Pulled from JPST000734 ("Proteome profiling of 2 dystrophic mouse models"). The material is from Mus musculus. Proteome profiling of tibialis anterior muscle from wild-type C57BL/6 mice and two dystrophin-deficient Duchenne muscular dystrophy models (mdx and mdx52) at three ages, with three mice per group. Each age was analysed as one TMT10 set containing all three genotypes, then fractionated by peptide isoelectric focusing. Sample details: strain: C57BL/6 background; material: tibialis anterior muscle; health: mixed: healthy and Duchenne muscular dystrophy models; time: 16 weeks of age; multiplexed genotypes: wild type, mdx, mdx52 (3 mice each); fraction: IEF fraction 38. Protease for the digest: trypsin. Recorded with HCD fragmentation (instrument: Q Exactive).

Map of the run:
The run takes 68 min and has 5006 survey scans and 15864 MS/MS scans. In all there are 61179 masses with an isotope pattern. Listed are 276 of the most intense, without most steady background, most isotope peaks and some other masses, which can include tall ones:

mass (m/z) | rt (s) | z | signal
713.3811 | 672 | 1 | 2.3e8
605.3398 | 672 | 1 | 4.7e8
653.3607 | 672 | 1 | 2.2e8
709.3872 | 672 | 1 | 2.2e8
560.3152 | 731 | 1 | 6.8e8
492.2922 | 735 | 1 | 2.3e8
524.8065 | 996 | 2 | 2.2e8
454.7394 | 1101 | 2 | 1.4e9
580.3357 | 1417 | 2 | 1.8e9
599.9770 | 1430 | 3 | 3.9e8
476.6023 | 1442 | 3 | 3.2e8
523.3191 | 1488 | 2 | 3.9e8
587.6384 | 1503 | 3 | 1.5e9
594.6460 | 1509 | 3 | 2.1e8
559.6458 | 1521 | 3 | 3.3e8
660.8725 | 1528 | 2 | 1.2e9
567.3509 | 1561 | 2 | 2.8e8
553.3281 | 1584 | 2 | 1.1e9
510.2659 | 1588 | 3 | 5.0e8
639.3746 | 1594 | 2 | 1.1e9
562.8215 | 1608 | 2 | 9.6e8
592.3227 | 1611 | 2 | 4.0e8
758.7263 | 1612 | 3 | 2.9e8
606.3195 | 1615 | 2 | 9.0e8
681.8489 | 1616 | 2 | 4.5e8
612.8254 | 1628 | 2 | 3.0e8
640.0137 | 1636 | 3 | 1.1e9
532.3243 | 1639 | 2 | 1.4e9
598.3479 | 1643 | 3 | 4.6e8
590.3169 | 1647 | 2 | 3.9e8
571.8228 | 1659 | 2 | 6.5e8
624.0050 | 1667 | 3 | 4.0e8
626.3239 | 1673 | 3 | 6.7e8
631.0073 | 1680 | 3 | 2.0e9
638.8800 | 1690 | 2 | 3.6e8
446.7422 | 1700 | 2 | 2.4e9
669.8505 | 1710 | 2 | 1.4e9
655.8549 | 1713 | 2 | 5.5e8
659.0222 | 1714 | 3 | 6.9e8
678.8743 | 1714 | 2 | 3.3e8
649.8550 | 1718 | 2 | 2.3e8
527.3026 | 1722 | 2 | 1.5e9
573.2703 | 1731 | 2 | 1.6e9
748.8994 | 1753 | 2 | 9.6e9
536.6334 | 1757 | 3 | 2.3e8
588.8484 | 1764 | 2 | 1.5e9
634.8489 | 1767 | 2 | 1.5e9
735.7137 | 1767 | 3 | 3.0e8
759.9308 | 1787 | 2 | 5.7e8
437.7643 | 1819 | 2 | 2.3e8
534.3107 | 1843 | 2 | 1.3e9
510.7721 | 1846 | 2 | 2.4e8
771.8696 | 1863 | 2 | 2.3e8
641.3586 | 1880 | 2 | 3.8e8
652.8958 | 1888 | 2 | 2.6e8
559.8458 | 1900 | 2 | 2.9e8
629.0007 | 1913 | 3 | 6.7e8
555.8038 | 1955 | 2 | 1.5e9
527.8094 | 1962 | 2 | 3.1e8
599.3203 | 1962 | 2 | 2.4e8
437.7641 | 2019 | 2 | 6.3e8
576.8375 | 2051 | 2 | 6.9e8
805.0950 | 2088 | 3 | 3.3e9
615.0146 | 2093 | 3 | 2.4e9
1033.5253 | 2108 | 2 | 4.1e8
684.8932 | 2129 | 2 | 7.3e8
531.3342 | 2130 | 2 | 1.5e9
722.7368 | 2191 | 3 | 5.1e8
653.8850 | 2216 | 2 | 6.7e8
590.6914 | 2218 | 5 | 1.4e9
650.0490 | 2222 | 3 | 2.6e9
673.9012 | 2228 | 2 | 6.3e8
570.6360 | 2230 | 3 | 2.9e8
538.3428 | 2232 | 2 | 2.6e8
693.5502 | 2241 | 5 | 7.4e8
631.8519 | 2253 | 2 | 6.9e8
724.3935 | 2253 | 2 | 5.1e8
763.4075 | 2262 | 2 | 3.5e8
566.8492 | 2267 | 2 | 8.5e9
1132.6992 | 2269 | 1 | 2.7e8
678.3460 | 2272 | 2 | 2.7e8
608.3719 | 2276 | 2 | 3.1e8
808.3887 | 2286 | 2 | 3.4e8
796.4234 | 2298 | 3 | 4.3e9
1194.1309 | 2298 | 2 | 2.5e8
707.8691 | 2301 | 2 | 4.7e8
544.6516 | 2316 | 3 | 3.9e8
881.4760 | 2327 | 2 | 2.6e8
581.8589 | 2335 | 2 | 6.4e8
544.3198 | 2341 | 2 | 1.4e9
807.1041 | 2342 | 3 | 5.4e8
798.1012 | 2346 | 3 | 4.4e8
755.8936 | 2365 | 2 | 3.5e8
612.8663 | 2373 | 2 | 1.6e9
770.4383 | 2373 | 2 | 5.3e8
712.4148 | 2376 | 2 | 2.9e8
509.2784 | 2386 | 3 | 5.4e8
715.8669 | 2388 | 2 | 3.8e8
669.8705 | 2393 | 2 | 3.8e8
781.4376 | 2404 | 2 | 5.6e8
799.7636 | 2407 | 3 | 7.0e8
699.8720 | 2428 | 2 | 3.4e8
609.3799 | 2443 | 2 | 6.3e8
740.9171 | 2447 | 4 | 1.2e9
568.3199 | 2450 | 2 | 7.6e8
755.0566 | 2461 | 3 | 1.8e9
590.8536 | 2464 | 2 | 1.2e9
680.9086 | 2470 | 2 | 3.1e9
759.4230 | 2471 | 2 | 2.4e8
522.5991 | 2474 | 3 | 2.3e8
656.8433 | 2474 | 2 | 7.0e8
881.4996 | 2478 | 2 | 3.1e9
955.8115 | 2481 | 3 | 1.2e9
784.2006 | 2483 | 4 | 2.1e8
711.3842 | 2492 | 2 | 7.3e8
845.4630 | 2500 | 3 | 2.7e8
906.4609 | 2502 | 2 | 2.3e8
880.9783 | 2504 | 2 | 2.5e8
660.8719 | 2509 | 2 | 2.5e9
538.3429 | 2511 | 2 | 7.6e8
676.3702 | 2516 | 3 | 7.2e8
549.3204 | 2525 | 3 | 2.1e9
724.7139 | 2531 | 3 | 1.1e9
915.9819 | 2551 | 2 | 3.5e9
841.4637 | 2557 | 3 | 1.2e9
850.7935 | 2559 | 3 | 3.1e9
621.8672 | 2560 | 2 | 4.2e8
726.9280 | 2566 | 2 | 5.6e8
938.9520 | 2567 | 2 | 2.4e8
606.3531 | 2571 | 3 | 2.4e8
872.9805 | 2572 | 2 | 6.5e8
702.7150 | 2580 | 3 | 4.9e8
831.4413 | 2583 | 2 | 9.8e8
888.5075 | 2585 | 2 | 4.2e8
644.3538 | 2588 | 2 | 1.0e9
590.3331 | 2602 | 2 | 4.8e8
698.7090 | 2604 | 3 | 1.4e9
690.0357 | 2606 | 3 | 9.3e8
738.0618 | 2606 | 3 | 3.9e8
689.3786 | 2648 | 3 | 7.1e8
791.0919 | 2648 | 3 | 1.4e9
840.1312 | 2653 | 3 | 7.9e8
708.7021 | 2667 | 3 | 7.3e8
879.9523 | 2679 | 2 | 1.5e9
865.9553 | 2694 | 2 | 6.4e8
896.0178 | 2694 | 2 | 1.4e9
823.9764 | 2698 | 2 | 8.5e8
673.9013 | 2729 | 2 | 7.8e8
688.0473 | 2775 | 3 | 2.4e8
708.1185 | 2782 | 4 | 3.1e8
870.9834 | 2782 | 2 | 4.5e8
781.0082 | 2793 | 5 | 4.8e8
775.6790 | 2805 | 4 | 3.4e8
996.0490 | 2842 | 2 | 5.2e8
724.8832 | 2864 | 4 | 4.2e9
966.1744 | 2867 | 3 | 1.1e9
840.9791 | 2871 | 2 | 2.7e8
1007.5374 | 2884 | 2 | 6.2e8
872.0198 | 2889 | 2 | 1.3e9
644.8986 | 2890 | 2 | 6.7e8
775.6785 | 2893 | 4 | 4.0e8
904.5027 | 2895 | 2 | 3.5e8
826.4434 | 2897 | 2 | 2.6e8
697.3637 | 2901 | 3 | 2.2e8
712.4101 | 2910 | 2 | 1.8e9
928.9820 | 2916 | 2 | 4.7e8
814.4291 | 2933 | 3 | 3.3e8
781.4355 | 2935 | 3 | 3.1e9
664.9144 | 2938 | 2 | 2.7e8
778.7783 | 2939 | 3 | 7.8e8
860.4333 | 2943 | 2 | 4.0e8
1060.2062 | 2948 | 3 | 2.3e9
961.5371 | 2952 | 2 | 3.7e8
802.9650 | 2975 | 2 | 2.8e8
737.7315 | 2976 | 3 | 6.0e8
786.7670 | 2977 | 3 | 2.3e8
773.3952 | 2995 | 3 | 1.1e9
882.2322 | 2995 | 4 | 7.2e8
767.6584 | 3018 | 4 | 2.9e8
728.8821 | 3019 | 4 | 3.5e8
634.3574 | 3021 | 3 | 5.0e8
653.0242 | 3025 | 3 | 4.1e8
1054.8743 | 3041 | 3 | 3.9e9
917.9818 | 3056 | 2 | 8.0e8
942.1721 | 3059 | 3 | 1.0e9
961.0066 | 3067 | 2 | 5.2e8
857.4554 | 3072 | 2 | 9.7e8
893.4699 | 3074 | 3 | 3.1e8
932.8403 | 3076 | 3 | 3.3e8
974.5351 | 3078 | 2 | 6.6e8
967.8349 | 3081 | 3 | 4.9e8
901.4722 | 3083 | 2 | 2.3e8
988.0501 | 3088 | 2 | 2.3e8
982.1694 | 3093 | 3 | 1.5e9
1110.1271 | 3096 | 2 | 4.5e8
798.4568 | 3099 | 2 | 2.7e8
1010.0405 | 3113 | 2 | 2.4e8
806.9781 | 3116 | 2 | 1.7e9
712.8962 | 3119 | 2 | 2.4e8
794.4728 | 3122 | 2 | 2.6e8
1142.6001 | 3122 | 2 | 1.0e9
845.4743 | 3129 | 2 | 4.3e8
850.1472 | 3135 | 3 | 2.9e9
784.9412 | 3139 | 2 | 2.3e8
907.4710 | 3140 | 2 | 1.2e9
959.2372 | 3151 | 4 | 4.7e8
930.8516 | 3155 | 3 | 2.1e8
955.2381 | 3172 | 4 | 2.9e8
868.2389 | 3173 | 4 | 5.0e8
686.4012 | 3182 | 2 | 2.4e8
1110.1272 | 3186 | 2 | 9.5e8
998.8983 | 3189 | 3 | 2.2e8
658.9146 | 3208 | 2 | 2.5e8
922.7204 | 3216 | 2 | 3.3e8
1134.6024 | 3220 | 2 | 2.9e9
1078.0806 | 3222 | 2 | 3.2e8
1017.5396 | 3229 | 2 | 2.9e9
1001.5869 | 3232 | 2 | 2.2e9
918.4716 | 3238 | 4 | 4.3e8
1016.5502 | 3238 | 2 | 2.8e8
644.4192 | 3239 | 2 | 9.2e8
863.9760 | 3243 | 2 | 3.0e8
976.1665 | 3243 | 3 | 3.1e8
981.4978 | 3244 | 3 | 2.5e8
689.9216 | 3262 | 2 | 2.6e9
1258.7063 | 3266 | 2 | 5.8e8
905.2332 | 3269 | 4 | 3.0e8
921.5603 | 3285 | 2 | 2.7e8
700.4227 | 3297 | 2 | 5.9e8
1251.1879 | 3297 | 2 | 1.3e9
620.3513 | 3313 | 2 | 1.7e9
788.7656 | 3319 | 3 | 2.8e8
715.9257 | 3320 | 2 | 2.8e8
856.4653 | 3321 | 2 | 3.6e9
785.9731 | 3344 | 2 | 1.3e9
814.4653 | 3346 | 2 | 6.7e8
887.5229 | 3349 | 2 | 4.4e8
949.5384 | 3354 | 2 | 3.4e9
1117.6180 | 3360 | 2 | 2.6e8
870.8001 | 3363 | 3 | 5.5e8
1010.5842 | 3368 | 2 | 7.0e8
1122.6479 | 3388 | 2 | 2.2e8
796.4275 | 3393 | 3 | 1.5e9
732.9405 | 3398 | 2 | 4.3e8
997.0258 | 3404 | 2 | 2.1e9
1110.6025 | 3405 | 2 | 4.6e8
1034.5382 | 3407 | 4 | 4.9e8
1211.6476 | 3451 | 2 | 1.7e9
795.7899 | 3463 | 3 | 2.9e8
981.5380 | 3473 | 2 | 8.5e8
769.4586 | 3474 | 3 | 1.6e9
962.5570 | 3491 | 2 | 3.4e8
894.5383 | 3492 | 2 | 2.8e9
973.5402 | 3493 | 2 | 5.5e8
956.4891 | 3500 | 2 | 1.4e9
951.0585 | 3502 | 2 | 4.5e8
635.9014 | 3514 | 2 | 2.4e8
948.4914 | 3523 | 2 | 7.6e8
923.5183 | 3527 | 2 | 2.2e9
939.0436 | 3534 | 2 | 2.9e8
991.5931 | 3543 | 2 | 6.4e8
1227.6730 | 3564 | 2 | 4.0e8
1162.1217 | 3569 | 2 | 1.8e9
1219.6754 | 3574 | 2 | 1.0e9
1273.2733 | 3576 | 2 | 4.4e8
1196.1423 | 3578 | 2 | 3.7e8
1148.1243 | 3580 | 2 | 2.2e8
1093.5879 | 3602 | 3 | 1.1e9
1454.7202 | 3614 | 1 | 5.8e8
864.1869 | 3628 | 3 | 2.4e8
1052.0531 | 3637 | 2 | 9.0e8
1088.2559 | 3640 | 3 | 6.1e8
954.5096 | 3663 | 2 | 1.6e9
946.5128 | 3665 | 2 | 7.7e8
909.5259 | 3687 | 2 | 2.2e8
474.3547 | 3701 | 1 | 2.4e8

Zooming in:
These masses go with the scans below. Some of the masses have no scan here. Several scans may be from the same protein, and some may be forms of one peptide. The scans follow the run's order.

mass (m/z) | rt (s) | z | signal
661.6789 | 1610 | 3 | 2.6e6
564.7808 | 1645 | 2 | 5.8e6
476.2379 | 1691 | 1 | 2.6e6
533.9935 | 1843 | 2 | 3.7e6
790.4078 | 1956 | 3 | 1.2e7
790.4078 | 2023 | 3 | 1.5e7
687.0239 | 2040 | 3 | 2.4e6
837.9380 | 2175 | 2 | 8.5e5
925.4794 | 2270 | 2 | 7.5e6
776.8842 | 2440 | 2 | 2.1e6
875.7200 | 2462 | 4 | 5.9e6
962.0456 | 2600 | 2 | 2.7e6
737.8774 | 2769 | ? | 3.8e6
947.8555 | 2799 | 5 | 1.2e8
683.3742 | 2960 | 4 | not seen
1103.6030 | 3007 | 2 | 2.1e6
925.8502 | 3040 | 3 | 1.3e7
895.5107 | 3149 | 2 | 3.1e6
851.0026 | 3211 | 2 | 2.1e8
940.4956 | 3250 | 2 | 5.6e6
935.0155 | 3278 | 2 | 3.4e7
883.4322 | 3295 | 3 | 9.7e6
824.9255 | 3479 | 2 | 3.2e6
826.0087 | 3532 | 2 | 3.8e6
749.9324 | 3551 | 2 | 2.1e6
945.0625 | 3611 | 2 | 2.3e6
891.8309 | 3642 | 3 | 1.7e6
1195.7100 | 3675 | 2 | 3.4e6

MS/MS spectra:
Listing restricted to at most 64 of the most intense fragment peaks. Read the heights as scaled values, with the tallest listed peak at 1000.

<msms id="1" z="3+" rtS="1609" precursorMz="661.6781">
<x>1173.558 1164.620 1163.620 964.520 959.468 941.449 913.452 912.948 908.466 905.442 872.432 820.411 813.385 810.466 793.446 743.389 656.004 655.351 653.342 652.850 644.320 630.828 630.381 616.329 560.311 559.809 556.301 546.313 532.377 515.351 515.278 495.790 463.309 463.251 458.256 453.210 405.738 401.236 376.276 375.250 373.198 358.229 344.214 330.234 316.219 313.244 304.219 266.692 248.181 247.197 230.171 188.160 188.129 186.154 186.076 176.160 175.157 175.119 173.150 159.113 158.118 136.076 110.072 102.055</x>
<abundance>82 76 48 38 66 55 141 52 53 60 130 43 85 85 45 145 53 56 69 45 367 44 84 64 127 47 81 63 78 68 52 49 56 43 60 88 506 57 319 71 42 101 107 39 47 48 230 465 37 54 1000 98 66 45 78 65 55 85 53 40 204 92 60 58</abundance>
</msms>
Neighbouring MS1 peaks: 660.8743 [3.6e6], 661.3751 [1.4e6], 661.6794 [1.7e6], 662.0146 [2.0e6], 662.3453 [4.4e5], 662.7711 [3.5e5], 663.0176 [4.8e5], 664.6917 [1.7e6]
Ranking:
#1 [TMT6plex]-NGGGEVESVDYDRK[TMT6plex]: 99%
Ions assigned: y1 at 376.28, y2 at 532.38, y2²⁺ at 266.69, y4 at 810.47, y4²⁺ at 405.74, y5²⁺ at 463.25, y7²⁺ at 556.30, y13²⁺ at 820.41, b1 at 344.21, b2 at 401.24, b3 at 458.26, b4 at 515.28, b5 at 644.32, b6 at 743.39, b7 at 872.43, b8 at 959.47, b10 at 1173.56, y2-NH3 at 515.35, y3-NH3 at 630.38, y4-NH3 at 793.45, y5-NH3 at 908.47, b8-H2O at 941.45, a1 at 316.22, a5 at 616.33, prec-NH3³⁺ at 656.00, imm(E) at 102.06, imm(Y) at 136.08, intact tag at 230.17

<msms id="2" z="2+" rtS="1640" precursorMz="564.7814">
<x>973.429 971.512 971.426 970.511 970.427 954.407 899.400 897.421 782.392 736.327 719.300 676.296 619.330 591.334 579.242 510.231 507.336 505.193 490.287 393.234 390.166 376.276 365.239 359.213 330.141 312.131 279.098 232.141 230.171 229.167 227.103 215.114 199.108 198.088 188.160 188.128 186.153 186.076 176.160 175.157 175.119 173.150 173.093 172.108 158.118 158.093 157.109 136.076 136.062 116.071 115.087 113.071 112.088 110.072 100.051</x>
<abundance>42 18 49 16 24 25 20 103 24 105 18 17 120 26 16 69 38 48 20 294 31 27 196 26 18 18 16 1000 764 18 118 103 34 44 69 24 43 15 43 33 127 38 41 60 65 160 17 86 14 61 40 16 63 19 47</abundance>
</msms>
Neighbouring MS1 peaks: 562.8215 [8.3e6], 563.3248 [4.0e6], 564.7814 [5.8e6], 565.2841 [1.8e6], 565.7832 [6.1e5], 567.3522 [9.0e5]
Ranking:
#1 [TMT6plex]-YPEYDGR: 99%
Ions assigned: y1 at 175.12, y2 at 232.14, y4 at 510.23, y6 at 736.33, b1 at 393.23, b2 at 490.29, b3 at 619.33, b4 at 782.39, b5 at 897.42, y1-H2O at 157.11, y1-NH3 at 158.09, y2-NH3 at 215.11, y3-NH3 at 330.14, y6-NH3 at 719.30, a1 at 365.24, a3 at 591.33, internal PE-CO at 199.11, internal PE at 227.10, internal YD at 279.10, internal PEY at 390.17, internal PEYD at 505.19, imm(R-NH3) at 112.09, imm(Y) at 136.08, intact tag at 230.17

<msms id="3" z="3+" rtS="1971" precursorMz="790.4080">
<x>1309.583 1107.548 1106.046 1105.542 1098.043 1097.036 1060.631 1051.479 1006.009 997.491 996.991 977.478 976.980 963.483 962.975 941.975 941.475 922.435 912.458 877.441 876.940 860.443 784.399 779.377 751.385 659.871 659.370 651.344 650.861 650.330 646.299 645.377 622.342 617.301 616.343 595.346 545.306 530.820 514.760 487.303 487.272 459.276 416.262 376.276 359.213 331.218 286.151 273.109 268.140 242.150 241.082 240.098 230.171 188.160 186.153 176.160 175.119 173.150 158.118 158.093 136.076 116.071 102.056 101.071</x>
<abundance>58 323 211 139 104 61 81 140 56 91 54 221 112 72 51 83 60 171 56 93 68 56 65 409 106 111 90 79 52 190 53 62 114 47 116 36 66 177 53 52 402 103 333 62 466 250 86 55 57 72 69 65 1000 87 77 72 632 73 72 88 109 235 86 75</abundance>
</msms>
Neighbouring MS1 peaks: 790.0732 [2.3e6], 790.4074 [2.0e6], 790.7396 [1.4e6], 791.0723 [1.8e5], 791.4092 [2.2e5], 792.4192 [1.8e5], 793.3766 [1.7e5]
Ranking:
#1 [TMT6plex]-EQYEE[Methyl]EME[Methyl]AK[TMT6plex]AELQR: 85%
Ions assigned: y1 at 175.12, y3 at 416.26, y4 at 545.31, y5 at 616.34, y6²⁺ at 487.30, y9²⁺ at 659.87, y12²⁺ at 860.44, y13²⁺ at 941.98, y14²⁺ at 1006.01, b1 at 359.21, b2 at 487.27, b3 at 650.33, b4 at 779.38, b5 at 922.44, b6 at 1051.48, b10²⁺ at 877.44, b12²⁺ at 977.48, b14²⁺ at 1098.04, y1-NH3 at 158.09, y2-NH3 at 286.15, y9-H2O²⁺ at 650.86, y14-H2O²⁺ at 996.99, y14-NH3²⁺ at 997.49, a1 at 331.22, a2 at 459.28, a3 at 622.34, a4 at 751.39, prec-H2O³⁺ at 784.40, internal LQ at 242.15, internal EE[Methyl] at 273.11, imm(Q) at 101.07, imm(E) at 102.06, imm(Y) at 136.08, intact tag at 230.17

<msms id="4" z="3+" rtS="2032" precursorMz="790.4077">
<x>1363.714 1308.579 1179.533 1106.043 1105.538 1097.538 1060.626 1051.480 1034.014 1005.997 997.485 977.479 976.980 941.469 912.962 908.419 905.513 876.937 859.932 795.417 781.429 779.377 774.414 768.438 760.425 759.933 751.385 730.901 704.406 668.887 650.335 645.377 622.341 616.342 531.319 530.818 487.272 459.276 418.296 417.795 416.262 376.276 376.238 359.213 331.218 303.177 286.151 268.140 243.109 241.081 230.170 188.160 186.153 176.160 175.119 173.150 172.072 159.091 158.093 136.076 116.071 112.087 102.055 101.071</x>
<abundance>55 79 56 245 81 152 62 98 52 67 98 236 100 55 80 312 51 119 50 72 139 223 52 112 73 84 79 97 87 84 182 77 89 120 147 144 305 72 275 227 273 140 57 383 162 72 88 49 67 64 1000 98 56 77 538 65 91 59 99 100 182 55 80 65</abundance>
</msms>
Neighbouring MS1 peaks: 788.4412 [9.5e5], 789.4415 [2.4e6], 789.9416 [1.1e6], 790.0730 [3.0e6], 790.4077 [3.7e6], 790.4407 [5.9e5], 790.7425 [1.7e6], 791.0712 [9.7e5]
The same precursor as scan 3. A modification may sit on another residue here, which would move the fragments between the two sites. Recurring here: scan 3's b3, b4, b6, b12²⁺, y1, y3, y5 and y14²⁺.
Ranking:
#1 [TMT6plex]-EQYEEE[Methyl]ME[Methyl]AK[TMT6plex]AELQR: 85%
Ions assigned: y1 at 175.12, y2 at 303.18, y3 at 416.26, y5 at 616.34, y14²⁺ at 1006.00, b1 at 359.21, b2 at 487.27, b3 at 650.34, b4 at 779.38, b5 at 908.42, b6 at 1051.48, b11²⁺ at 912.96, b12²⁺ at 977.48, b13²⁺ at 1034.01, y1-NH3 at 158.09, y2-NH3 at 286.15, y14-NH3²⁺ at 997.49, a1 at 331.22, a2 at 459.28, a3 at 622.34, a4 at 751.39, imm(Q) at 101.07, imm(E) at 102.06, imm(R-NH3) at 112.09, imm(Y) at 136.08, intact tag at 230.17

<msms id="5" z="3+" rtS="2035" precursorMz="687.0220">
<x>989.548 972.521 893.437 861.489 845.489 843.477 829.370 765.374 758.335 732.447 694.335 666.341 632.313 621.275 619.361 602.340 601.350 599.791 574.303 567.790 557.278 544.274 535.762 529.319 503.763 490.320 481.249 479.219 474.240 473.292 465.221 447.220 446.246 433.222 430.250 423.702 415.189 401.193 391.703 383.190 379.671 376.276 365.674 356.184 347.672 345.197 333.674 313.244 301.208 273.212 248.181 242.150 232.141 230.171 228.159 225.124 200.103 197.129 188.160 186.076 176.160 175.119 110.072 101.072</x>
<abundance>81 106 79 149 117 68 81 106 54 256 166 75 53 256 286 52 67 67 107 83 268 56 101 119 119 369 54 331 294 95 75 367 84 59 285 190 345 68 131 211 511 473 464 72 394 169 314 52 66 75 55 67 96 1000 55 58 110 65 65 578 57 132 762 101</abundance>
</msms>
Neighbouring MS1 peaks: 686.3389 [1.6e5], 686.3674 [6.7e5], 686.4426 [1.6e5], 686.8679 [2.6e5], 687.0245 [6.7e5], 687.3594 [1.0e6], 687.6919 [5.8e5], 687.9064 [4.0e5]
Ranking:
#1 [TMT6plex]-DEM[Oxidation]HAQLQELENK[TMT6plex]: 99%
Ions assigned: y1 at 376.28, y2 at 490.32, y3 at 619.36, y4 at 732.45, y5 at 861.49, y6 at 989.55, b1 at 345.20, b2 at 474.24, b3 at 621.28, b4 at 758.34, b4²⁺ at 379.67, b5 at 829.37, b5²⁺ at 415.19, b6²⁺ at 479.22, b7²⁺ at 535.76, b8²⁺ at 599.79, y2-NH3 at 473.29, y3-H2O at 601.35, y3-NH3 at 602.34, y5-H2O at 843.48, y6-NH3 at 972.52, b3-CH4SO at 557.28, b4-CH4SO at 694.34, b5-CH4SO at 765.37, b6-CH4SO at 893.44, a2 at 446.25, internal AQ at 200.10, internal QL at 242.15, imm(Q) at 101.07, imm(H) at 110.07, intact tag at 230.17

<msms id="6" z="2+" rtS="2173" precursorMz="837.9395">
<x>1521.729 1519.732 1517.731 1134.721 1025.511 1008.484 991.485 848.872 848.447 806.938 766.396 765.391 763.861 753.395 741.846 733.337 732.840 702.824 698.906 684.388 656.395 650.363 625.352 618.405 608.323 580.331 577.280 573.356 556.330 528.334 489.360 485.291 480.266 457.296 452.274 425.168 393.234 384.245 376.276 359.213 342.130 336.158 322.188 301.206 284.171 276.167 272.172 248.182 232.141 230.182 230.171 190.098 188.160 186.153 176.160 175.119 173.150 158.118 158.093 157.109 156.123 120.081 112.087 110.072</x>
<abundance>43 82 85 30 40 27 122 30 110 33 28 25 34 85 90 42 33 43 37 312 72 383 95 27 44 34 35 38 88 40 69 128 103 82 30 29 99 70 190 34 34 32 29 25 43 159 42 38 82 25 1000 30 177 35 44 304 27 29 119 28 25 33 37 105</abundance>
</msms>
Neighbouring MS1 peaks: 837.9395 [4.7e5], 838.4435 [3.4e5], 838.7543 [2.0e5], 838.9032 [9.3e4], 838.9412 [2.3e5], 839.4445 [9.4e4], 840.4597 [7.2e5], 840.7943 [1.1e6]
Ranking:
#1 [TMT6plex]-PGTAQPEDTVQFR: 99%
Ions assigned: y1 at 175.12, y2 at 322.19, y5 at 650.36, y6 at 765.39, y8 at 991.49, b2 at 384.25, b3 at 485.29, b4 at 556.33, b5 at 684.39, b8 at 1025.51, y1-H2O at 157.11, y1-NH3 at 158.09, b8-NH3 at 1008.48, a3 at 457.30, a4 at 528.33, a5 at 656.40, internal PED at 342.13, imm(R-NH3) at 112.09, imm(F) at 120.08, intact tag at 230.17

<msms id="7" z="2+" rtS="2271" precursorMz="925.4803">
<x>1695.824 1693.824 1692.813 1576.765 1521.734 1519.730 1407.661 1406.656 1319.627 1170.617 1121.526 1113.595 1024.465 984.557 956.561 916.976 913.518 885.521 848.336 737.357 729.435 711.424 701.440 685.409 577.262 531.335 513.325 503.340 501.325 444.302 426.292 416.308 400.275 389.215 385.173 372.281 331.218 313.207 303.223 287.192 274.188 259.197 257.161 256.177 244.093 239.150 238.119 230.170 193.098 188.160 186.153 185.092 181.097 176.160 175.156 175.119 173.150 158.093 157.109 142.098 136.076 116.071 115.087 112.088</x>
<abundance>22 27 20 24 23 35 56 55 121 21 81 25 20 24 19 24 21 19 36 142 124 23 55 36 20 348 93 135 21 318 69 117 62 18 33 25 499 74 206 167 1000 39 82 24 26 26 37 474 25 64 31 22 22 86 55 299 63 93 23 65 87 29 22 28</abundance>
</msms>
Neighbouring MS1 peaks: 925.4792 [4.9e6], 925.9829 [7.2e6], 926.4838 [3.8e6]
Ranking:
#1 [TMT6plex]-TLSPTPSAEGYQDVR: 99%
Ions assigned: y1 at 175.12, y2 at 274.19, y3 at 389.22, y6 at 737.36, y9 at 1024.47, y10 at 1121.53, y12 at 1319.63, y13 at 1406.66, y14 at 1519.73, b1 at 331.22, b2 at 444.30, b3 at 531.34, b5 at 729.44, b7 at 913.52, b8 at 984.56, b9 at 1113.60, b10 at 1170.62, b13 at 1576.77, y1-H2O at 157.11, y1-NH3 at 158.09, y2-H2O at 256.18, y2-NH3 at 257.16, b2-H2O at 426.29, b3-H2O at 513.33, b5-H2O at 711.42, a1 at 303.22, a2 at 416.31, a3 at 503.34, a5 at 701.44, a7 at 885.52, a8 at 956.56, internal SP at 185.09, internal QD at 244.09, internal PSAE at 385.17, imm(R-NH3) at 112.09, imm(Y) at 136.08, intact tag at 230.17, y13 iso1 at 1407.66

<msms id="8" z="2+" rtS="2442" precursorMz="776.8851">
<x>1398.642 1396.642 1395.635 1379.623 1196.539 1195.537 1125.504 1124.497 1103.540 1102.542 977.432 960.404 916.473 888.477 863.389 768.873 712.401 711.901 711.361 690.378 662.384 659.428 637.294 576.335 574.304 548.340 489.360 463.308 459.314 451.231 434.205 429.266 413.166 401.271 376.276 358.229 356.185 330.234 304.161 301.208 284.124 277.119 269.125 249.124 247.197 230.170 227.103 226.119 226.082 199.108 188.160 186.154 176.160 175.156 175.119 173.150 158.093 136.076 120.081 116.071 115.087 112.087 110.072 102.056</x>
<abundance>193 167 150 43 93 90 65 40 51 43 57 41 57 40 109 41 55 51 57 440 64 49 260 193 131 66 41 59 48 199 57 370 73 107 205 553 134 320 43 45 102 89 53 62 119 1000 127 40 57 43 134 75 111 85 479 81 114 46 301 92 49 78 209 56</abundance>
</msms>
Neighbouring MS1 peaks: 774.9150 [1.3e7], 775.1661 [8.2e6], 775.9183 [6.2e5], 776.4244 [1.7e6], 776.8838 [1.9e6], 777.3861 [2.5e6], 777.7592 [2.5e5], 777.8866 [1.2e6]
Ranking:
#1 [TMT6plex]-QAFNPEGEFQ[Deamidated]R: 99%
Ions assigned: y1 at 175.12, y2 at 304.16, y3 at 451.23, y5 at 637.29, y7 at 863.39, y8 at 977.43, y9 at 1124.50, y10 at 1195.54, b1 at 358.23, b2 at 429.27, b3 at 576.34, b4 at 690.38, b6 at 916.47, b8 at 1102.54, y1-NH3 at 158.09, y3-NH3 at 434.21, y8-NH3 at 960.40, a1 at 330.23, a2 at 401.27, a3 at 548.34, a4 at 662.38, a6 at 888.48, internal PE-CO at 199.11, internal PE at 227.10, internal EF-CO at 249.12, internal EF at 277.12, internal PEG at 284.12, internal PEGE at 413.17, imm(E) at 102.06, imm(R-NH3) at 112.09, imm(F) at 120.08, intact tag at 230.17, b8 iso1 at 1103.54, y10 iso1 at 1196.54

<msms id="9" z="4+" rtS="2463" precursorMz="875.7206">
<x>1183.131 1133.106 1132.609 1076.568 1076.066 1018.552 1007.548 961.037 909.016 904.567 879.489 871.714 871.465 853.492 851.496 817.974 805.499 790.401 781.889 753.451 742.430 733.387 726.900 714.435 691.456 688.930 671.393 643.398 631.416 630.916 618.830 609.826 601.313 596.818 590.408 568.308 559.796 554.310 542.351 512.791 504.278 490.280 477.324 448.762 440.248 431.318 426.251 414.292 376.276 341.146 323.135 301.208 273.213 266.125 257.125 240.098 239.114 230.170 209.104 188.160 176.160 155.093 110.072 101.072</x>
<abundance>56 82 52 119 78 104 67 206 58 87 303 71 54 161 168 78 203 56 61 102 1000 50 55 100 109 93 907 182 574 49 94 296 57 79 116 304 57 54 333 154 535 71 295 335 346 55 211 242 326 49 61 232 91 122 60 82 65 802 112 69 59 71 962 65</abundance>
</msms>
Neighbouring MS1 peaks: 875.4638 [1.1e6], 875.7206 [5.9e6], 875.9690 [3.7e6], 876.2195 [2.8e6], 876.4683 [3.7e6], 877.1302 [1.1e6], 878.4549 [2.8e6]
Ranking:
#1 [TMT6plex]-ALQEAHQQTLDDSQAEEDK[TMT6plex]VNTLTK[TMT6plex]: 75%
Ions assigned: y1 at 376.28, y2 at 477.32, y3 at 590.41, y4 at 691.46, y5 at 805.50, y6 at 904.57, y7²⁺ at 631.42, y8²⁺ at 688.93, y9²⁺ at 753.45, y10²⁺ at 817.97, y11²⁺ at 853.49, y13²⁺ at 961.04, y14²⁺ at 1018.55, y15²⁺ at 1076.07, y16²⁺ at 1132.61, y17²⁺ at 1183.13, b1 at 301.21, b2 at 414.29, b3 at 542.35, b4 at 671.39, b5 at 742.43, b6 at 879.49, b6²⁺ at 440.25, b7 at 1007.55, b7²⁺ at 504.28, b8²⁺ at 568.31, b9²⁺ at 618.83, b12²⁺ at 790.40, y12-NH3²⁺ at 909.02, b8-NH3²⁺ at 559.80, b9-H2O²⁺ at 609.83, b12-NH3²⁺ at 781.89, a1 at 273.21, a4 at 643.40, a5 at 714.44, a6 at 851.50, prec-NH3⁴⁺ at 871.47, internal AH at 209.10, internal QQ at 257.13, internal HQ at 266.13, imm(Q) at 101.07, imm(H) at 110.07, intact tag at 230.17, prec-NH3⁴⁺ iso1 at 871.71, y15²⁺ iso1 at 1076.57, y16²⁺ iso1 at 1133.11

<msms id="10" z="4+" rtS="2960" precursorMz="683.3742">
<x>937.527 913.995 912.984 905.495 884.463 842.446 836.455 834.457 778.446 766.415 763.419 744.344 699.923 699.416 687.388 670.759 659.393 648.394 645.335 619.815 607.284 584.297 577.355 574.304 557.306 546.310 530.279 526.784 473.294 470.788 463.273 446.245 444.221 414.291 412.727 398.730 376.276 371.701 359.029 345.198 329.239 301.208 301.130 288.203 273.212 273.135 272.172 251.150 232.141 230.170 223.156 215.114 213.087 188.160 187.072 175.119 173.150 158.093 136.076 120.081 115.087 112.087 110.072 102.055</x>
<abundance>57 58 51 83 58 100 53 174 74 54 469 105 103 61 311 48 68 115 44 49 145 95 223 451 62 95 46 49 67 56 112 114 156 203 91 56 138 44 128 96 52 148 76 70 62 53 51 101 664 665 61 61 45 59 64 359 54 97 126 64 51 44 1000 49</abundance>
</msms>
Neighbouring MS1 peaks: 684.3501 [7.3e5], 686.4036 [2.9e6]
Ranking:
#1 [TMT6plex]-ALYADAAPGDK[TMT6plex]N[Deamidated]LLLHYPDGR via the M+1 peak: 90%
Ions assigned: y1 at 175.12, y2 at 232.14, y4 at 444.22, y5 at 607.28, y6 at 744.34, y11²⁺ at 778.45, b1 at 301.21, b2 at 414.29, b3 at 577.36, b4 at 648.39, b5 at 763.42, b6 at 834.46, b7 at 905.50, y1-NH3 at 158.09, y2-NH3 at 215.11, a1 at 273.21, internal AD at 187.07, internal PD at 213.09, internal LH-CO at 223.16, internal LH at 251.15, internal HY-CO at 273.14, internal HY at 301.13, internal DK[TMT6plex] at 473.29, imm(H) at 110.07, imm(R-NH3) at 112.09, imm(Y) at 136.08, intact tag at 230.17

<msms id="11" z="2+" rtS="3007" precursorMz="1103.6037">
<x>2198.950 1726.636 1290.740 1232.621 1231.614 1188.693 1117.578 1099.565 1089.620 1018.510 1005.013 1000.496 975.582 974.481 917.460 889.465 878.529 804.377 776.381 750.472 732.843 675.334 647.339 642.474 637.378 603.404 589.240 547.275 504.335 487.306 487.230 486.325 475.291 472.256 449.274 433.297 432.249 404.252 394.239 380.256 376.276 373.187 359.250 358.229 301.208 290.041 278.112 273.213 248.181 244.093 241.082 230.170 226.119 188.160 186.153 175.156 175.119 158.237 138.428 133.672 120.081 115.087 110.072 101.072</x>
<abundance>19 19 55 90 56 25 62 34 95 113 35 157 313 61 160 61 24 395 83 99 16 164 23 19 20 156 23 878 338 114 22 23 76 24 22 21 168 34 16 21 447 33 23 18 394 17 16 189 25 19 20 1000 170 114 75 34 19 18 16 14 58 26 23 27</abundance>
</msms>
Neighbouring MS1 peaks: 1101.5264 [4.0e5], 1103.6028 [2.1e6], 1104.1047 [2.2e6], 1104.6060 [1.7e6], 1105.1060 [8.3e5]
Ranking:
#1 [TMT6plex]-AMDQEITVNPQFVQK[TMT6plex]: 99%
Ions assigned: y1 at 376.28, y2 at 504.34, y3 at 603.40, y4 at 750.47, y5 at 878.53, y6 at 975.58, y7 at 1089.62, y8 at 1188.69, b1 at 301.21, b2 at 432.25, b3 at 547.28, b4 at 675.33, b5 at 804.38, b6 at 917.46, b7 at 1018.51, b8 at 1117.58, b9 at 1231.61, y1-NH3 at 359.25, y2-H2O at 486.33, y2-NH3 at 487.31, b7-H2O at 1000.50, b8-H2O at 1099.57, a1 at 273.21, a2 at 404.25, a4 at 647.34, a5 at 776.38, a6 at 889.47, internal PQ at 226.12, internal DQ at 244.09, internal PQF at 373.19, internal PQFV at 472.26, internal NPQF at 487.23, imm(Q) at 101.07, imm(F) at 120.08, intact tag at 230.17

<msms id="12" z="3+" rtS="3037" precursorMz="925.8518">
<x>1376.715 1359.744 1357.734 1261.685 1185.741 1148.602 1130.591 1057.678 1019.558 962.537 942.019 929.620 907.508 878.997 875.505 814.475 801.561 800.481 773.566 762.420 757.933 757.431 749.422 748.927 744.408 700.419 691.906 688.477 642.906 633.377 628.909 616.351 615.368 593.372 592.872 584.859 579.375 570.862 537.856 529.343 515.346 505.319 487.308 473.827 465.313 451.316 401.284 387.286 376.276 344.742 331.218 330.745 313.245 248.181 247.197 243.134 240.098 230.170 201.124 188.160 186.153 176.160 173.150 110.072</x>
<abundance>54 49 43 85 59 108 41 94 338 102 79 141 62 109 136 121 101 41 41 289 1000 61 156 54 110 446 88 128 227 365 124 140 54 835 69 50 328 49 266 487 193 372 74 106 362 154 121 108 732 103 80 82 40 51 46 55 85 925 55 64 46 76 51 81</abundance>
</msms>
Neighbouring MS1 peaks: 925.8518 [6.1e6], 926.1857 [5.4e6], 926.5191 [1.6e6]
Ranking: no peptide assigned

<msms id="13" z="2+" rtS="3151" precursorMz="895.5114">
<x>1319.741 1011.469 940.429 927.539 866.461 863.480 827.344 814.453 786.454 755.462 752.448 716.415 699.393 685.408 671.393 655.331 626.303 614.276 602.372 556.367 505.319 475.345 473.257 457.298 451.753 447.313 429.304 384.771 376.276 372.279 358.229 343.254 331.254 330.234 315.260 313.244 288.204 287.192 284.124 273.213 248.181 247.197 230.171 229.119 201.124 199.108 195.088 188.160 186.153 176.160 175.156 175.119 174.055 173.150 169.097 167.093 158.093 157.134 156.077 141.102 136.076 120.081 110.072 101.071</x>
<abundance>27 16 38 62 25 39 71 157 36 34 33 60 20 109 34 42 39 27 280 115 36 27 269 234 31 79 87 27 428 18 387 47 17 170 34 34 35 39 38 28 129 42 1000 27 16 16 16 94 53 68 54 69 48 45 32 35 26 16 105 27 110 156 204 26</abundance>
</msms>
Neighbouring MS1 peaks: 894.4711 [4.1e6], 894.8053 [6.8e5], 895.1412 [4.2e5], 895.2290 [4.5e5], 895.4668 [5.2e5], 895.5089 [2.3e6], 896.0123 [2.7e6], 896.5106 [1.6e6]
Ranking:
#1 [TMT6plex]-QVVEEIFNPEK[TMT6plex]: 99%
Ions assigned: y1 at 376.28, y2 at 505.32, y3 at 602.37, y4 at 716.42, y5 at 863.48, b1 at 358.23, b2 at 457.30, b3 at 556.37, b4 at 685.41, b5 at 814.45, b6 at 927.54, y4-NH3 at 699.39, a1 at 330.23, a2 at 429.30, a5 at 786.45, internal VE-CO at 201.12, internal VE at 229.12, imm(Q) at 101.07, imm(F) at 120.08, intact tag at 230.17

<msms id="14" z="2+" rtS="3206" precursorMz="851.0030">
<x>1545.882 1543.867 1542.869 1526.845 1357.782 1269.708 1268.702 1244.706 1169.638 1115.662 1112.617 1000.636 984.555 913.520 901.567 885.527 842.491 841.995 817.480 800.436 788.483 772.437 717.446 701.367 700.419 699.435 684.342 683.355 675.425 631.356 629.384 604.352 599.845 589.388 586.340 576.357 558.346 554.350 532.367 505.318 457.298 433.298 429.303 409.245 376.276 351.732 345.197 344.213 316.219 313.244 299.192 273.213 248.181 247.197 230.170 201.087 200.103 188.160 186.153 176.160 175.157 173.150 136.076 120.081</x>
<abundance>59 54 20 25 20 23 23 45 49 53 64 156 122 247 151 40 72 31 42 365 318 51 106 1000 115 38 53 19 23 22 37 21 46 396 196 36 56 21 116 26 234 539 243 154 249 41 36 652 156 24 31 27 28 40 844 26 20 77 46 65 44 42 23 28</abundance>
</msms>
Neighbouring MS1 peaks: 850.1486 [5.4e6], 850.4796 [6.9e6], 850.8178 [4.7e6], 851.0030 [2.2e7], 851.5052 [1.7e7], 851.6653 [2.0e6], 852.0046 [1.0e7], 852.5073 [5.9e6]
Ranking:
#1 [TMT6plex]-NIEDVIAQGVGK[TMT6plex]: 99%
Ions assigned: y1 at 376.28, y2 at 433.30, y3 at 532.37, y4 at 589.39, y5 at 717.45, y6 at 788.48, y7 at 901.57, y8 at 1000.64, y9 at 1115.66, y10 at 1244.71, y11 at 1357.78, b1 at 344.21, b2 at 457.30, b3 at 586.34, b4 at 701.37, b5 at 800.44, b6 at 913.52, b7 at 984.56, b8 at 1112.62, b9 at 1169.64, b10 at 1268.70, y5-NH3 at 700.42, b4-H2O at 683.36, b4-NH3 at 684.34, a1 at 316.22, a2 at 429.30, a3 at 558.35, a5 at 772.44, a6 at 885.53, prec-H2O²⁺ at 842.00, prec-NH3²⁺ at 842.49, internal AQ at 200.10, intact tag at 230.17, b10 iso1 at 1269.71

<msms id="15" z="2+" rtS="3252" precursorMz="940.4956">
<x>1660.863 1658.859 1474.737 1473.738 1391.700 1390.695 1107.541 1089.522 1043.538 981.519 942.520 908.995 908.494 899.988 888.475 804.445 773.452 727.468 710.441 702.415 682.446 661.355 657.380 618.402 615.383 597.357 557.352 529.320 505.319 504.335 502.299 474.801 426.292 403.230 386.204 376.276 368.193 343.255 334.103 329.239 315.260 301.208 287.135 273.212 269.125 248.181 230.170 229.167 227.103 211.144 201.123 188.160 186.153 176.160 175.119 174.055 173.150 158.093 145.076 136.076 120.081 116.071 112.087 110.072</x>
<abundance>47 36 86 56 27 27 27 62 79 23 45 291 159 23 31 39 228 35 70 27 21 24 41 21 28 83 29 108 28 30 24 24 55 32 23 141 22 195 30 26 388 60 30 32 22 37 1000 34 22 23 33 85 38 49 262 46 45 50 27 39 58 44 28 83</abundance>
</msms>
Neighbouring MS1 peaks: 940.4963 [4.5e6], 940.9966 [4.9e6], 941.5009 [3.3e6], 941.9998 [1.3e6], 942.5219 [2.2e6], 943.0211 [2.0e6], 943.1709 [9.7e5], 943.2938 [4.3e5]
Ranking:
#1 [TMT6plex]-IM[Oxidation]GNIW[Dioxidation]DASLVVER: 85%
Ions assigned: y1 at 175.12, y3 at 403.23, y4 at 502.30, y5 at 615.38, y6 at 702.42, y7 at 773.45, y8 at 888.48, y12 at 1390.70, b1 at 343.26, b4 at 661.36, b7 at 1107.54, y1-NH3 at 158.09, y2-NH3 at 287.14, y3-NH3 at 386.20, y13-CH4SO at 1473.74, b2-CH4SO at 426.29, b4-CH4SO at 597.36, b5-CH4SO at 710.44, b7-CH4SO at 1043.54, b7-H2O at 1089.52, a1 at 315.26, prec-CH4SO²⁺ at 908.49, imm(R-NH3) at 112.09, intact tag at 230.17, prec-CH4SO²⁺ iso1 at 909.00, y12 iso1 at 1391.70, y13-CH4SO iso1 at 1474.74

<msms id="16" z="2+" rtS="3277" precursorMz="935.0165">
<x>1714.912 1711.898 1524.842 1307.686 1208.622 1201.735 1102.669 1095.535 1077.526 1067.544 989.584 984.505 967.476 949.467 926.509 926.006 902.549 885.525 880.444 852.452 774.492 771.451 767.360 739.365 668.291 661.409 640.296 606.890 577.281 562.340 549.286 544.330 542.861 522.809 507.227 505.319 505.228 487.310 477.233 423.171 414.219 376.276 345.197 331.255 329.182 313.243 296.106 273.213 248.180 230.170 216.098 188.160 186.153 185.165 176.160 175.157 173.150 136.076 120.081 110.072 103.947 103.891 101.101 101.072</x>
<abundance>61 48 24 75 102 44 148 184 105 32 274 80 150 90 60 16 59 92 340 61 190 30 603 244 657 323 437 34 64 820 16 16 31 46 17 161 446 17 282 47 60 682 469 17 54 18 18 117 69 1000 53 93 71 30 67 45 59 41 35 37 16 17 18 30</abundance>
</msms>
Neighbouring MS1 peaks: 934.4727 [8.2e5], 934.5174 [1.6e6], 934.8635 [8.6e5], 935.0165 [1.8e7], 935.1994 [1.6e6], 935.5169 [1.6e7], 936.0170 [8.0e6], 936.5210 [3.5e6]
Ranking:
#1 [TMT6plex]-DC[Carbamidomethyl]YVLSQLVGEK[TMT6plex]: 99%
Ions assigned: y1 at 376.28, y2 at 505.32, y3 at 562.34, y4 at 661.41, y5 at 774.49, y6 at 902.55, y7 at 989.58, y8 at 1102.67, y9 at 1201.74, y11 at 1524.84, b1 at 345.20, b2 at 505.23, b3 at 668.29, b4 at 767.36, b5 at 880.44, b6 at 967.48, b7 at 1095.54, b8 at 1208.62, b9 at 1307.69, y2-H2O at 487.31, y3-H2O at 544.33, y6-NH3 at 885.53, b6-H2O at 949.47, b7-H2O at 1077.53, a2 at 477.23, a3 at 640.30, a4 at 739.37, a5 at 852.45, a7 at 1067.54, prec-H2O²⁺ at 926.01, prec-NH3²⁺ at 926.51, internal SQ at 216.10, internal LSQ at 329.18, internal C[Carbamidomethyl]YV at 423.17, imm(Q) at 101.07, imm(Y) at 136.08, intact tag at 230.17

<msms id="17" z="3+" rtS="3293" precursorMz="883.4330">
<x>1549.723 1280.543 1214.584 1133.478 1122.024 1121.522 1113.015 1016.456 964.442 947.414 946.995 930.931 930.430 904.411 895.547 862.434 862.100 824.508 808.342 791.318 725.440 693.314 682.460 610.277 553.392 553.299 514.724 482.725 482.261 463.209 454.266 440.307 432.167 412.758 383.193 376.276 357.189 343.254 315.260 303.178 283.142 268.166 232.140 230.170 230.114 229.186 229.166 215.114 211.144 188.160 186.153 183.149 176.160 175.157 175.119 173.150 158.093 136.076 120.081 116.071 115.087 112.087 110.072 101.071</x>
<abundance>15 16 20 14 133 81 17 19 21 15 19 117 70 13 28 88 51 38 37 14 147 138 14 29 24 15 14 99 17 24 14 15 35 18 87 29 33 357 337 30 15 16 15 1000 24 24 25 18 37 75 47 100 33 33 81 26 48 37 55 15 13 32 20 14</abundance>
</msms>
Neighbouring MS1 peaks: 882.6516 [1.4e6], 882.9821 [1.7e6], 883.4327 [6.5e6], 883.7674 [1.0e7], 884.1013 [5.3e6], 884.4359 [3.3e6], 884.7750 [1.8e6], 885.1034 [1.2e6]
Ranking:
#1 [TMT6plex]-LPIGDVATQYFADRDM[Oxidation]FC[Carbamidomethyl]AGR: 99%
Ions assigned: y1 at 175.12, y2 at 232.14, y3 at 303.18, y4 at 463.21, y5 at 610.28, y8²⁺ at 514.72, b1 at 343.25, b2 at 440.31, b3 at 553.39, b5 at 725.44, b6 at 824.51, b7 at 895.55, y1-NH3 at 158.09, y2-NH3 at 215.11, y6-CH4SO at 693.31, y7-CH4SO at 808.34, y8-CH4SO at 964.44, y8-CH4SO²⁺ at 482.73, a1 at 315.26, prec-CH4SO³⁺ at 862.10, internal PIG at 268.17, internal PIGD at 383.19, internal PIGDV at 482.26, internal PIGDVA at 553.30, imm(Q) at 101.07, imm(R-NH3) at 112.09, imm(F) at 120.08, imm(Y) at 136.08, intact tag at 230.17, prec-CH4SO³⁺ iso1 at 862.43

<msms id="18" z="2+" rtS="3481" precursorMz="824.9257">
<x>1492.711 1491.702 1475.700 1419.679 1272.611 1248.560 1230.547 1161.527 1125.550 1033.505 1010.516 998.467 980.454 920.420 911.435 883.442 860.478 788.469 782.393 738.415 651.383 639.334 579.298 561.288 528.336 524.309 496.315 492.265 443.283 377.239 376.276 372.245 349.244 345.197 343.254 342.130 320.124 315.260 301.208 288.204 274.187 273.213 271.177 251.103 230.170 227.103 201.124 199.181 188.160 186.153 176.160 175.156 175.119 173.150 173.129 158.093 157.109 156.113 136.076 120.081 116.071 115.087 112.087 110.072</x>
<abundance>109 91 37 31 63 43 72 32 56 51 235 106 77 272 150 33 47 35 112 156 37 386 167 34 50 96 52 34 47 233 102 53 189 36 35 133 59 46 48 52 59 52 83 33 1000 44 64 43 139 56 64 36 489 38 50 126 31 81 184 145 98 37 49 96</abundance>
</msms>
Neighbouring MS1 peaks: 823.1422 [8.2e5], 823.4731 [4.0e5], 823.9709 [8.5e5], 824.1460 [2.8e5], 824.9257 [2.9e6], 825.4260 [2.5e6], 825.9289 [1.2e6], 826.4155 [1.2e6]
Ranking:
#1 [TMT6plex]-FFDE[Methyl]ESYSLLR: 90%
Ions assigned: y1 at 175.12, y2 at 288.20, y5 at 651.38, y6 at 738.42, y8 at 1010.52, y9 at 1125.55, y10 at 1272.61, b1 at 377.24, b2 at 524.31, b3 at 639.33, b4 at 782.39, b5 at 911.44, b6 at 998.47, b7 at 1161.53, b8 at 1248.56, y1-H2O at 157.11, y1-NH3 at 158.09, y2-NH3 at 271.18, b6-H2O at 980.45, b8-H2O at 1230.55, a1 at 349.24, a2 at 496.32, a5 at 883.44, internal SL-CO at 173.13, internal SL at 201.12, internal SY at 251.10, imm(R-NH3) at 112.09, imm(F) at 120.08, imm(Y) at 136.08, intact tag at 230.17

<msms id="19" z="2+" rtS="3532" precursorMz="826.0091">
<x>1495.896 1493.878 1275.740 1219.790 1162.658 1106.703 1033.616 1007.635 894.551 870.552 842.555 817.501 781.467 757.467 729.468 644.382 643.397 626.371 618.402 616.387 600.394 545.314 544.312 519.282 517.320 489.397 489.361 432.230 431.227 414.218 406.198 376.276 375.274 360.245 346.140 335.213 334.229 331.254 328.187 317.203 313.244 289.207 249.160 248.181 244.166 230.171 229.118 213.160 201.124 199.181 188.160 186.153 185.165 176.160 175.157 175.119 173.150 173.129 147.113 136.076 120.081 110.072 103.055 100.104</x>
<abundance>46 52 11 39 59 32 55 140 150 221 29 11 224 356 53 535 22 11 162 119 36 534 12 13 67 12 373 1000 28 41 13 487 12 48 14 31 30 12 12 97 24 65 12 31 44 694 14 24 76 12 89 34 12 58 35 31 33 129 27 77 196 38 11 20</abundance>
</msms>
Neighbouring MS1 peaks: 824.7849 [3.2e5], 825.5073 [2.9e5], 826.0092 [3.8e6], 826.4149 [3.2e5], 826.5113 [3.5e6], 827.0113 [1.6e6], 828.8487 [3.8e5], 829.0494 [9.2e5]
Ranking:
#1 [TMT6plex]-SDLVLLYELK[TMT6plex]: 99%
Ions assigned: y1 at 376.28, y2 at 489.36, y3 at 618.40, y4 at 781.47, y5 at 894.55, y6 at 1007.64, y7 at 1106.70, y8 at 1219.79, b1 at 317.20, b2 at 432.23, b3 at 545.31, b4 at 644.38, b5 at 757.47, b6 at 870.55, b7 at 1033.62, b8 at 1162.66, b9 at 1275.74, y3-H2O at 600.39, b2-H2O at 414.22, b4-H2O at 626.37, a1 at 289.21, a3 at 517.32, a4 at 616.39, a5 at 729.47, a6 at 842.56, prec-NH3²⁺ at 817.50, internal LV-CO at 185.17, internal DL-CO at 201.12, internal LV at 213.16, internal DL at 229.12, internal DLV at 328.19, internal LYE at 406.20, internal LLYE at 519.28, imm(Y) at 136.08, intact tag at 230.17

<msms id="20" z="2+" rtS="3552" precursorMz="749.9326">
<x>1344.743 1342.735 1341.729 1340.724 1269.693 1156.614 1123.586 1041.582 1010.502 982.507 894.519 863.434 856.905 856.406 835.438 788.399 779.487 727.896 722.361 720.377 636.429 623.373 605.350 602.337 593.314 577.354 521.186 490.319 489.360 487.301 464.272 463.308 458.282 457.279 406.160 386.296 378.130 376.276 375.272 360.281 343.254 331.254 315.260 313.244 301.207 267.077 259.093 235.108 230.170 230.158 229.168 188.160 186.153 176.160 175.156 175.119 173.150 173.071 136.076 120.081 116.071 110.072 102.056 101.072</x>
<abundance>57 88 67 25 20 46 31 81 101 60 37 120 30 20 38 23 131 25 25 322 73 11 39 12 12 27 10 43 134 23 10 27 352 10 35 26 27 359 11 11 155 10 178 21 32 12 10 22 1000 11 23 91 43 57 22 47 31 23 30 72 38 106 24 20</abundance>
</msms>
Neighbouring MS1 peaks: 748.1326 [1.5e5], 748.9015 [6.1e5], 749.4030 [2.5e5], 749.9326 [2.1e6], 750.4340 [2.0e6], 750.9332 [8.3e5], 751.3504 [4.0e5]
Ranking: unknown

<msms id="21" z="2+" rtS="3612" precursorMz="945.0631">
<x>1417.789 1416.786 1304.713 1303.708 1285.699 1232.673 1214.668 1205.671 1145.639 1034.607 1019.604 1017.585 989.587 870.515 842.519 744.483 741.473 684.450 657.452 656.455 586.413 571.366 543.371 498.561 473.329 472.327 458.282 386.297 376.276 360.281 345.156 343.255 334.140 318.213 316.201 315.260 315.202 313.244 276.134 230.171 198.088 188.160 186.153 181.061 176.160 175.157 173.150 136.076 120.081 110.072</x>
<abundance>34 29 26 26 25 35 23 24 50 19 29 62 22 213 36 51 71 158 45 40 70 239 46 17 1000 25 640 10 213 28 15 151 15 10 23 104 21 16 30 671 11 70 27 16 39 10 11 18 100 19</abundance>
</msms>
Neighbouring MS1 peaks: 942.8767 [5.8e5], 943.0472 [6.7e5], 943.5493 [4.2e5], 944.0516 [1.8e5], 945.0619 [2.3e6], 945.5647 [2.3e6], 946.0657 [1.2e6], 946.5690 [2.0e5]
Ranking:
#1 [TMT6plex]-IDLLGEFQSALPK[TMT6plex]: 99%
Ions assigned: y1 at 376.28, y2 at 473.33, y3 at 586.41, y4 at 657.45, y5 at 744.48, y7 at 1019.60, y9 at 1205.67, b1 at 343.26, b2 at 458.28, b3 at 571.37, b4 at 684.45, b5 at 741.47, b6 at 870.52, b7 at 1017.59, b8 at 1145.64, b9 at 1232.67, b10 at 1303.71, b11 at 1416.79, b9-H2O at 1214.67, b10-H2O at 1285.70, a1 at 315.26, a3 at 543.37, a4 at 656.46, a6 at 842.52, a7 at 989.59, internal FQ at 276.13, internal GEF at 334.14, imm(F) at 120.08, intact tag at 230.17, b10 iso1 at 1304.71, b11 iso1 at 1417.79

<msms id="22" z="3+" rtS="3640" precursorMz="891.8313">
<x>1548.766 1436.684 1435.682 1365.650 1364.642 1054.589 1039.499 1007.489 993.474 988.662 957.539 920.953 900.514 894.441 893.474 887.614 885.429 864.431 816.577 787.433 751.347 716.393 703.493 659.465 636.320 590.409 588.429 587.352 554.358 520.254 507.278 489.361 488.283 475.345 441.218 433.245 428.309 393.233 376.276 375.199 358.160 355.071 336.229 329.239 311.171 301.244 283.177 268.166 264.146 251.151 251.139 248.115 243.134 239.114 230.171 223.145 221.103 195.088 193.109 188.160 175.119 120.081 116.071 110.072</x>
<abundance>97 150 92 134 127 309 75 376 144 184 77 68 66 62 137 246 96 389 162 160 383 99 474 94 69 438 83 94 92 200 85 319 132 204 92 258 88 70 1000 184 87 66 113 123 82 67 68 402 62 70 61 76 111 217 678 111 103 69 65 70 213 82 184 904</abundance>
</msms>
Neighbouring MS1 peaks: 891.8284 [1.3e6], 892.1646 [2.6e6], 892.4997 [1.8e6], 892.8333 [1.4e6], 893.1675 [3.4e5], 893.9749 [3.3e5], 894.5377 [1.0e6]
Ranking:
#1 [TMT6plex]-YNEDLE[Methyl]LEDAIHTAILTLK[TMT6plex]: 60%
#2 [TMT6plex]-YNEDLELE[Methyl]DAIHTAILTLK[TMT6plex]: 25%
#3 [TMT6plex]-YNEDLELED[Methyl]AIHTAILTLK[TMT6plex]: 5%
Positional isomers that this scan does not fully resolve.
Ions assigned (first sequence): y1 at 376.28, y2 at 489.36, y3 at 590.41, y4 at 703.49, y5 at 816.58, y6 at 887.61, y7 at 988.66, b1 at 393.23, b2 at 507.28, b3 at 636.32, b4 at 751.35, b5 at 864.43, b6 at 1007.49, b9 at 1364.64, b10 at 1435.68, b11 at 1548.77, y8-H2O²⁺ at 554.36, b13-NH3²⁺ at 885.43, b14-NH3²⁺ at 920.95, internal HT-H2O at 221.10, internal HT at 239.11, internal LE at 243.13, internal IH at 251.15, internal EDL at 358.16, imm(H) at 110.07, intact tag at 230.17, b9 iso1 at 1365.65, b10 iso1 at 1436.68

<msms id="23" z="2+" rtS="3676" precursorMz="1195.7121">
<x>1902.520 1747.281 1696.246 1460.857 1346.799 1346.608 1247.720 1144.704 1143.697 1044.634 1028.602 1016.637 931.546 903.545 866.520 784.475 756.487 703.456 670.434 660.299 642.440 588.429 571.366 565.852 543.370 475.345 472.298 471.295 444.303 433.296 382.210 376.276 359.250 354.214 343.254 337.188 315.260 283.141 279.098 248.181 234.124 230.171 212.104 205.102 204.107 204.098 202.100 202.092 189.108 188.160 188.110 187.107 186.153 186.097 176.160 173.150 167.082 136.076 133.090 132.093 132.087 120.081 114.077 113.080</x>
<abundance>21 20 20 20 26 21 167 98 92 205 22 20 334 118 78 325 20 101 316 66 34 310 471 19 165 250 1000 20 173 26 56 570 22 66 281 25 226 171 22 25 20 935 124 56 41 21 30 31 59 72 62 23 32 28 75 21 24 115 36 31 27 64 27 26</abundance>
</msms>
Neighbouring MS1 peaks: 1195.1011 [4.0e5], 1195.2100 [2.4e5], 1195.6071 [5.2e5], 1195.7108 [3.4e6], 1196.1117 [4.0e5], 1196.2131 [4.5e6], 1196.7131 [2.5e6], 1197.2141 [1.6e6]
Ranking:
#1 [TMT6plex]-IEVVNFLVPNAVYDIVK[TMT6plex]: 99%
Ions assigned: y1 at 376.28, y2 at 475.35, y3 at 588.43, y4 at 703.46, y5 at 866.52, y9 at 1247.72, y10 at 1346.80, b1 at 343.25, b2 at 472.30, b3 at 571.37, b4 at 670.43, b5 at 784.48, b6 at 931.55, b7 at 1044.63, b8 at 1143.70, y1-NH3 at 359.25, a1 at 315.26, a2 at 444.30, a3 at 543.37, a4 at 642.44, a5 at 756.49, a6 at 903.55, a7 at 1016.64, internal PN at 212.10, internal YD at 279.10, internal PNA at 283.14, internal VPNA at 382.21, internal PNAVYD at 660.30, imm(F) at 120.08, imm(Y) at 136.08, intact tag at 230.17, b8 iso1 at 1144.70

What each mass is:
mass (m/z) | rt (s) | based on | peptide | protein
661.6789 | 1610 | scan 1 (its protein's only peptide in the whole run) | [TMT6plex]-NGGGEVESVDYDRK[TMT6plex] | Nmi (rests on one peptide)
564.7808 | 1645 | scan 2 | [TMT6plex]-YPEYDGR | Tpp2
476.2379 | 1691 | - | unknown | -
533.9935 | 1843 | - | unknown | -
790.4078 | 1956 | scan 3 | [TMT6plex]-EQYEE[Methyl]EME[Methyl]AK[TMT6plex]AELQR | Myh6
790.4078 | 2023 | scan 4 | [TMT6plex]-EQYEEE[Methyl]ME[Methyl]AK[TMT6plex]AELQR | Myh6
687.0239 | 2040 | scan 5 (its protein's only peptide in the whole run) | [TMT6plex]-DEM[Oxidation]HAQLQELENK[TMT6plex] | Sun2 (rests on one peptide)
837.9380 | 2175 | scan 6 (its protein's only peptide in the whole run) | [TMT6plex]-PGTAQPEDTVQFR | Mrpl23 (rests on one peptide)
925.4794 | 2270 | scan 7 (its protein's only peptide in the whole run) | [TMT6plex]-TLSPTPSAEGYQDVR | Ablim1 (rests on one peptide)
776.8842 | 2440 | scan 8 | [TMT6plex]-QAFNPEGEFQ[Deamidated]R | Myot
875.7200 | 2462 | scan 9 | [TMT6plex]-ALQEAHQQTLDDSQAEEDK[TMT6plex]VNTLTK[TMT6plex] (uncertain) | -
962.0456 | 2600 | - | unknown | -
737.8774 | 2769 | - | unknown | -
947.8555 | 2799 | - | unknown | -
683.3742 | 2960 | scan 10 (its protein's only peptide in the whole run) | [TMT6plex]-ALYADAAPGDK[TMT6plex]N[Deamidated]LLLHYPDGR via the M+1 peak | Srl (rests on one peptide)
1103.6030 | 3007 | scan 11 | [TMT6plex]-AMDQEITVNPQFVQK[TMT6plex] | Cops3
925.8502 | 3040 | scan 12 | unknown | -
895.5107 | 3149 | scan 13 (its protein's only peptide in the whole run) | [TMT6plex]-QVVEEIFNPEK[TMT6plex] | Scfd2 (rests on one peptide)
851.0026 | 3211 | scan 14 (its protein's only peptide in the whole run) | [TMT6plex]-NIEDVIAQGVGK[TMT6plex] | Rplp2 (rests on one peptide)
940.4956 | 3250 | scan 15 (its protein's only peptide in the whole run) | [TMT6plex]-IM[Oxidation]GNIW[Dioxidation]DASLVVER | Nup155 (rests on one peptide)
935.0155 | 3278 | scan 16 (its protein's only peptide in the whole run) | [TMT6plex]-DC[Carbamidomethyl]YVLSQLVGEK[TMT6plex] | As3mt (rests on one peptide)
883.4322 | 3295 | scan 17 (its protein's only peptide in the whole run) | [TMT6plex]-LPIGDVATQYFADRDM[Oxidation]FC[Carbamidomethyl]AGR | Cct7 (rests on one peptide)
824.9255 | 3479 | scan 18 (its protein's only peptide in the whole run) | [TMT6plex]-FFDE[Methyl]ESYSLLR | Ssr4 (rests on one peptide)
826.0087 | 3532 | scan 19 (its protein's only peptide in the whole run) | [TMT6plex]-SDLVLLYELK[TMT6plex] | Dmap1 (rests on one peptide)
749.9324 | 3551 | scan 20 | unknown | -
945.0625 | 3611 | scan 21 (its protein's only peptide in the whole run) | [TMT6plex]-IDLLGEFQSALPK[TMT6plex] | Isg20l2 (rests on one peptide)
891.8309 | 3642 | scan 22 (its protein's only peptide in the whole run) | [TMT6plex]-YNEDLE[Methyl]LEDAIHTAILTLK[TMT6plex] (site uncertain) | Psma2 (rests on one peptide)
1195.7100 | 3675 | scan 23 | [TMT6plex]-IEVVNFLVPNAVYDIVK[TMT6plex] | Erlin2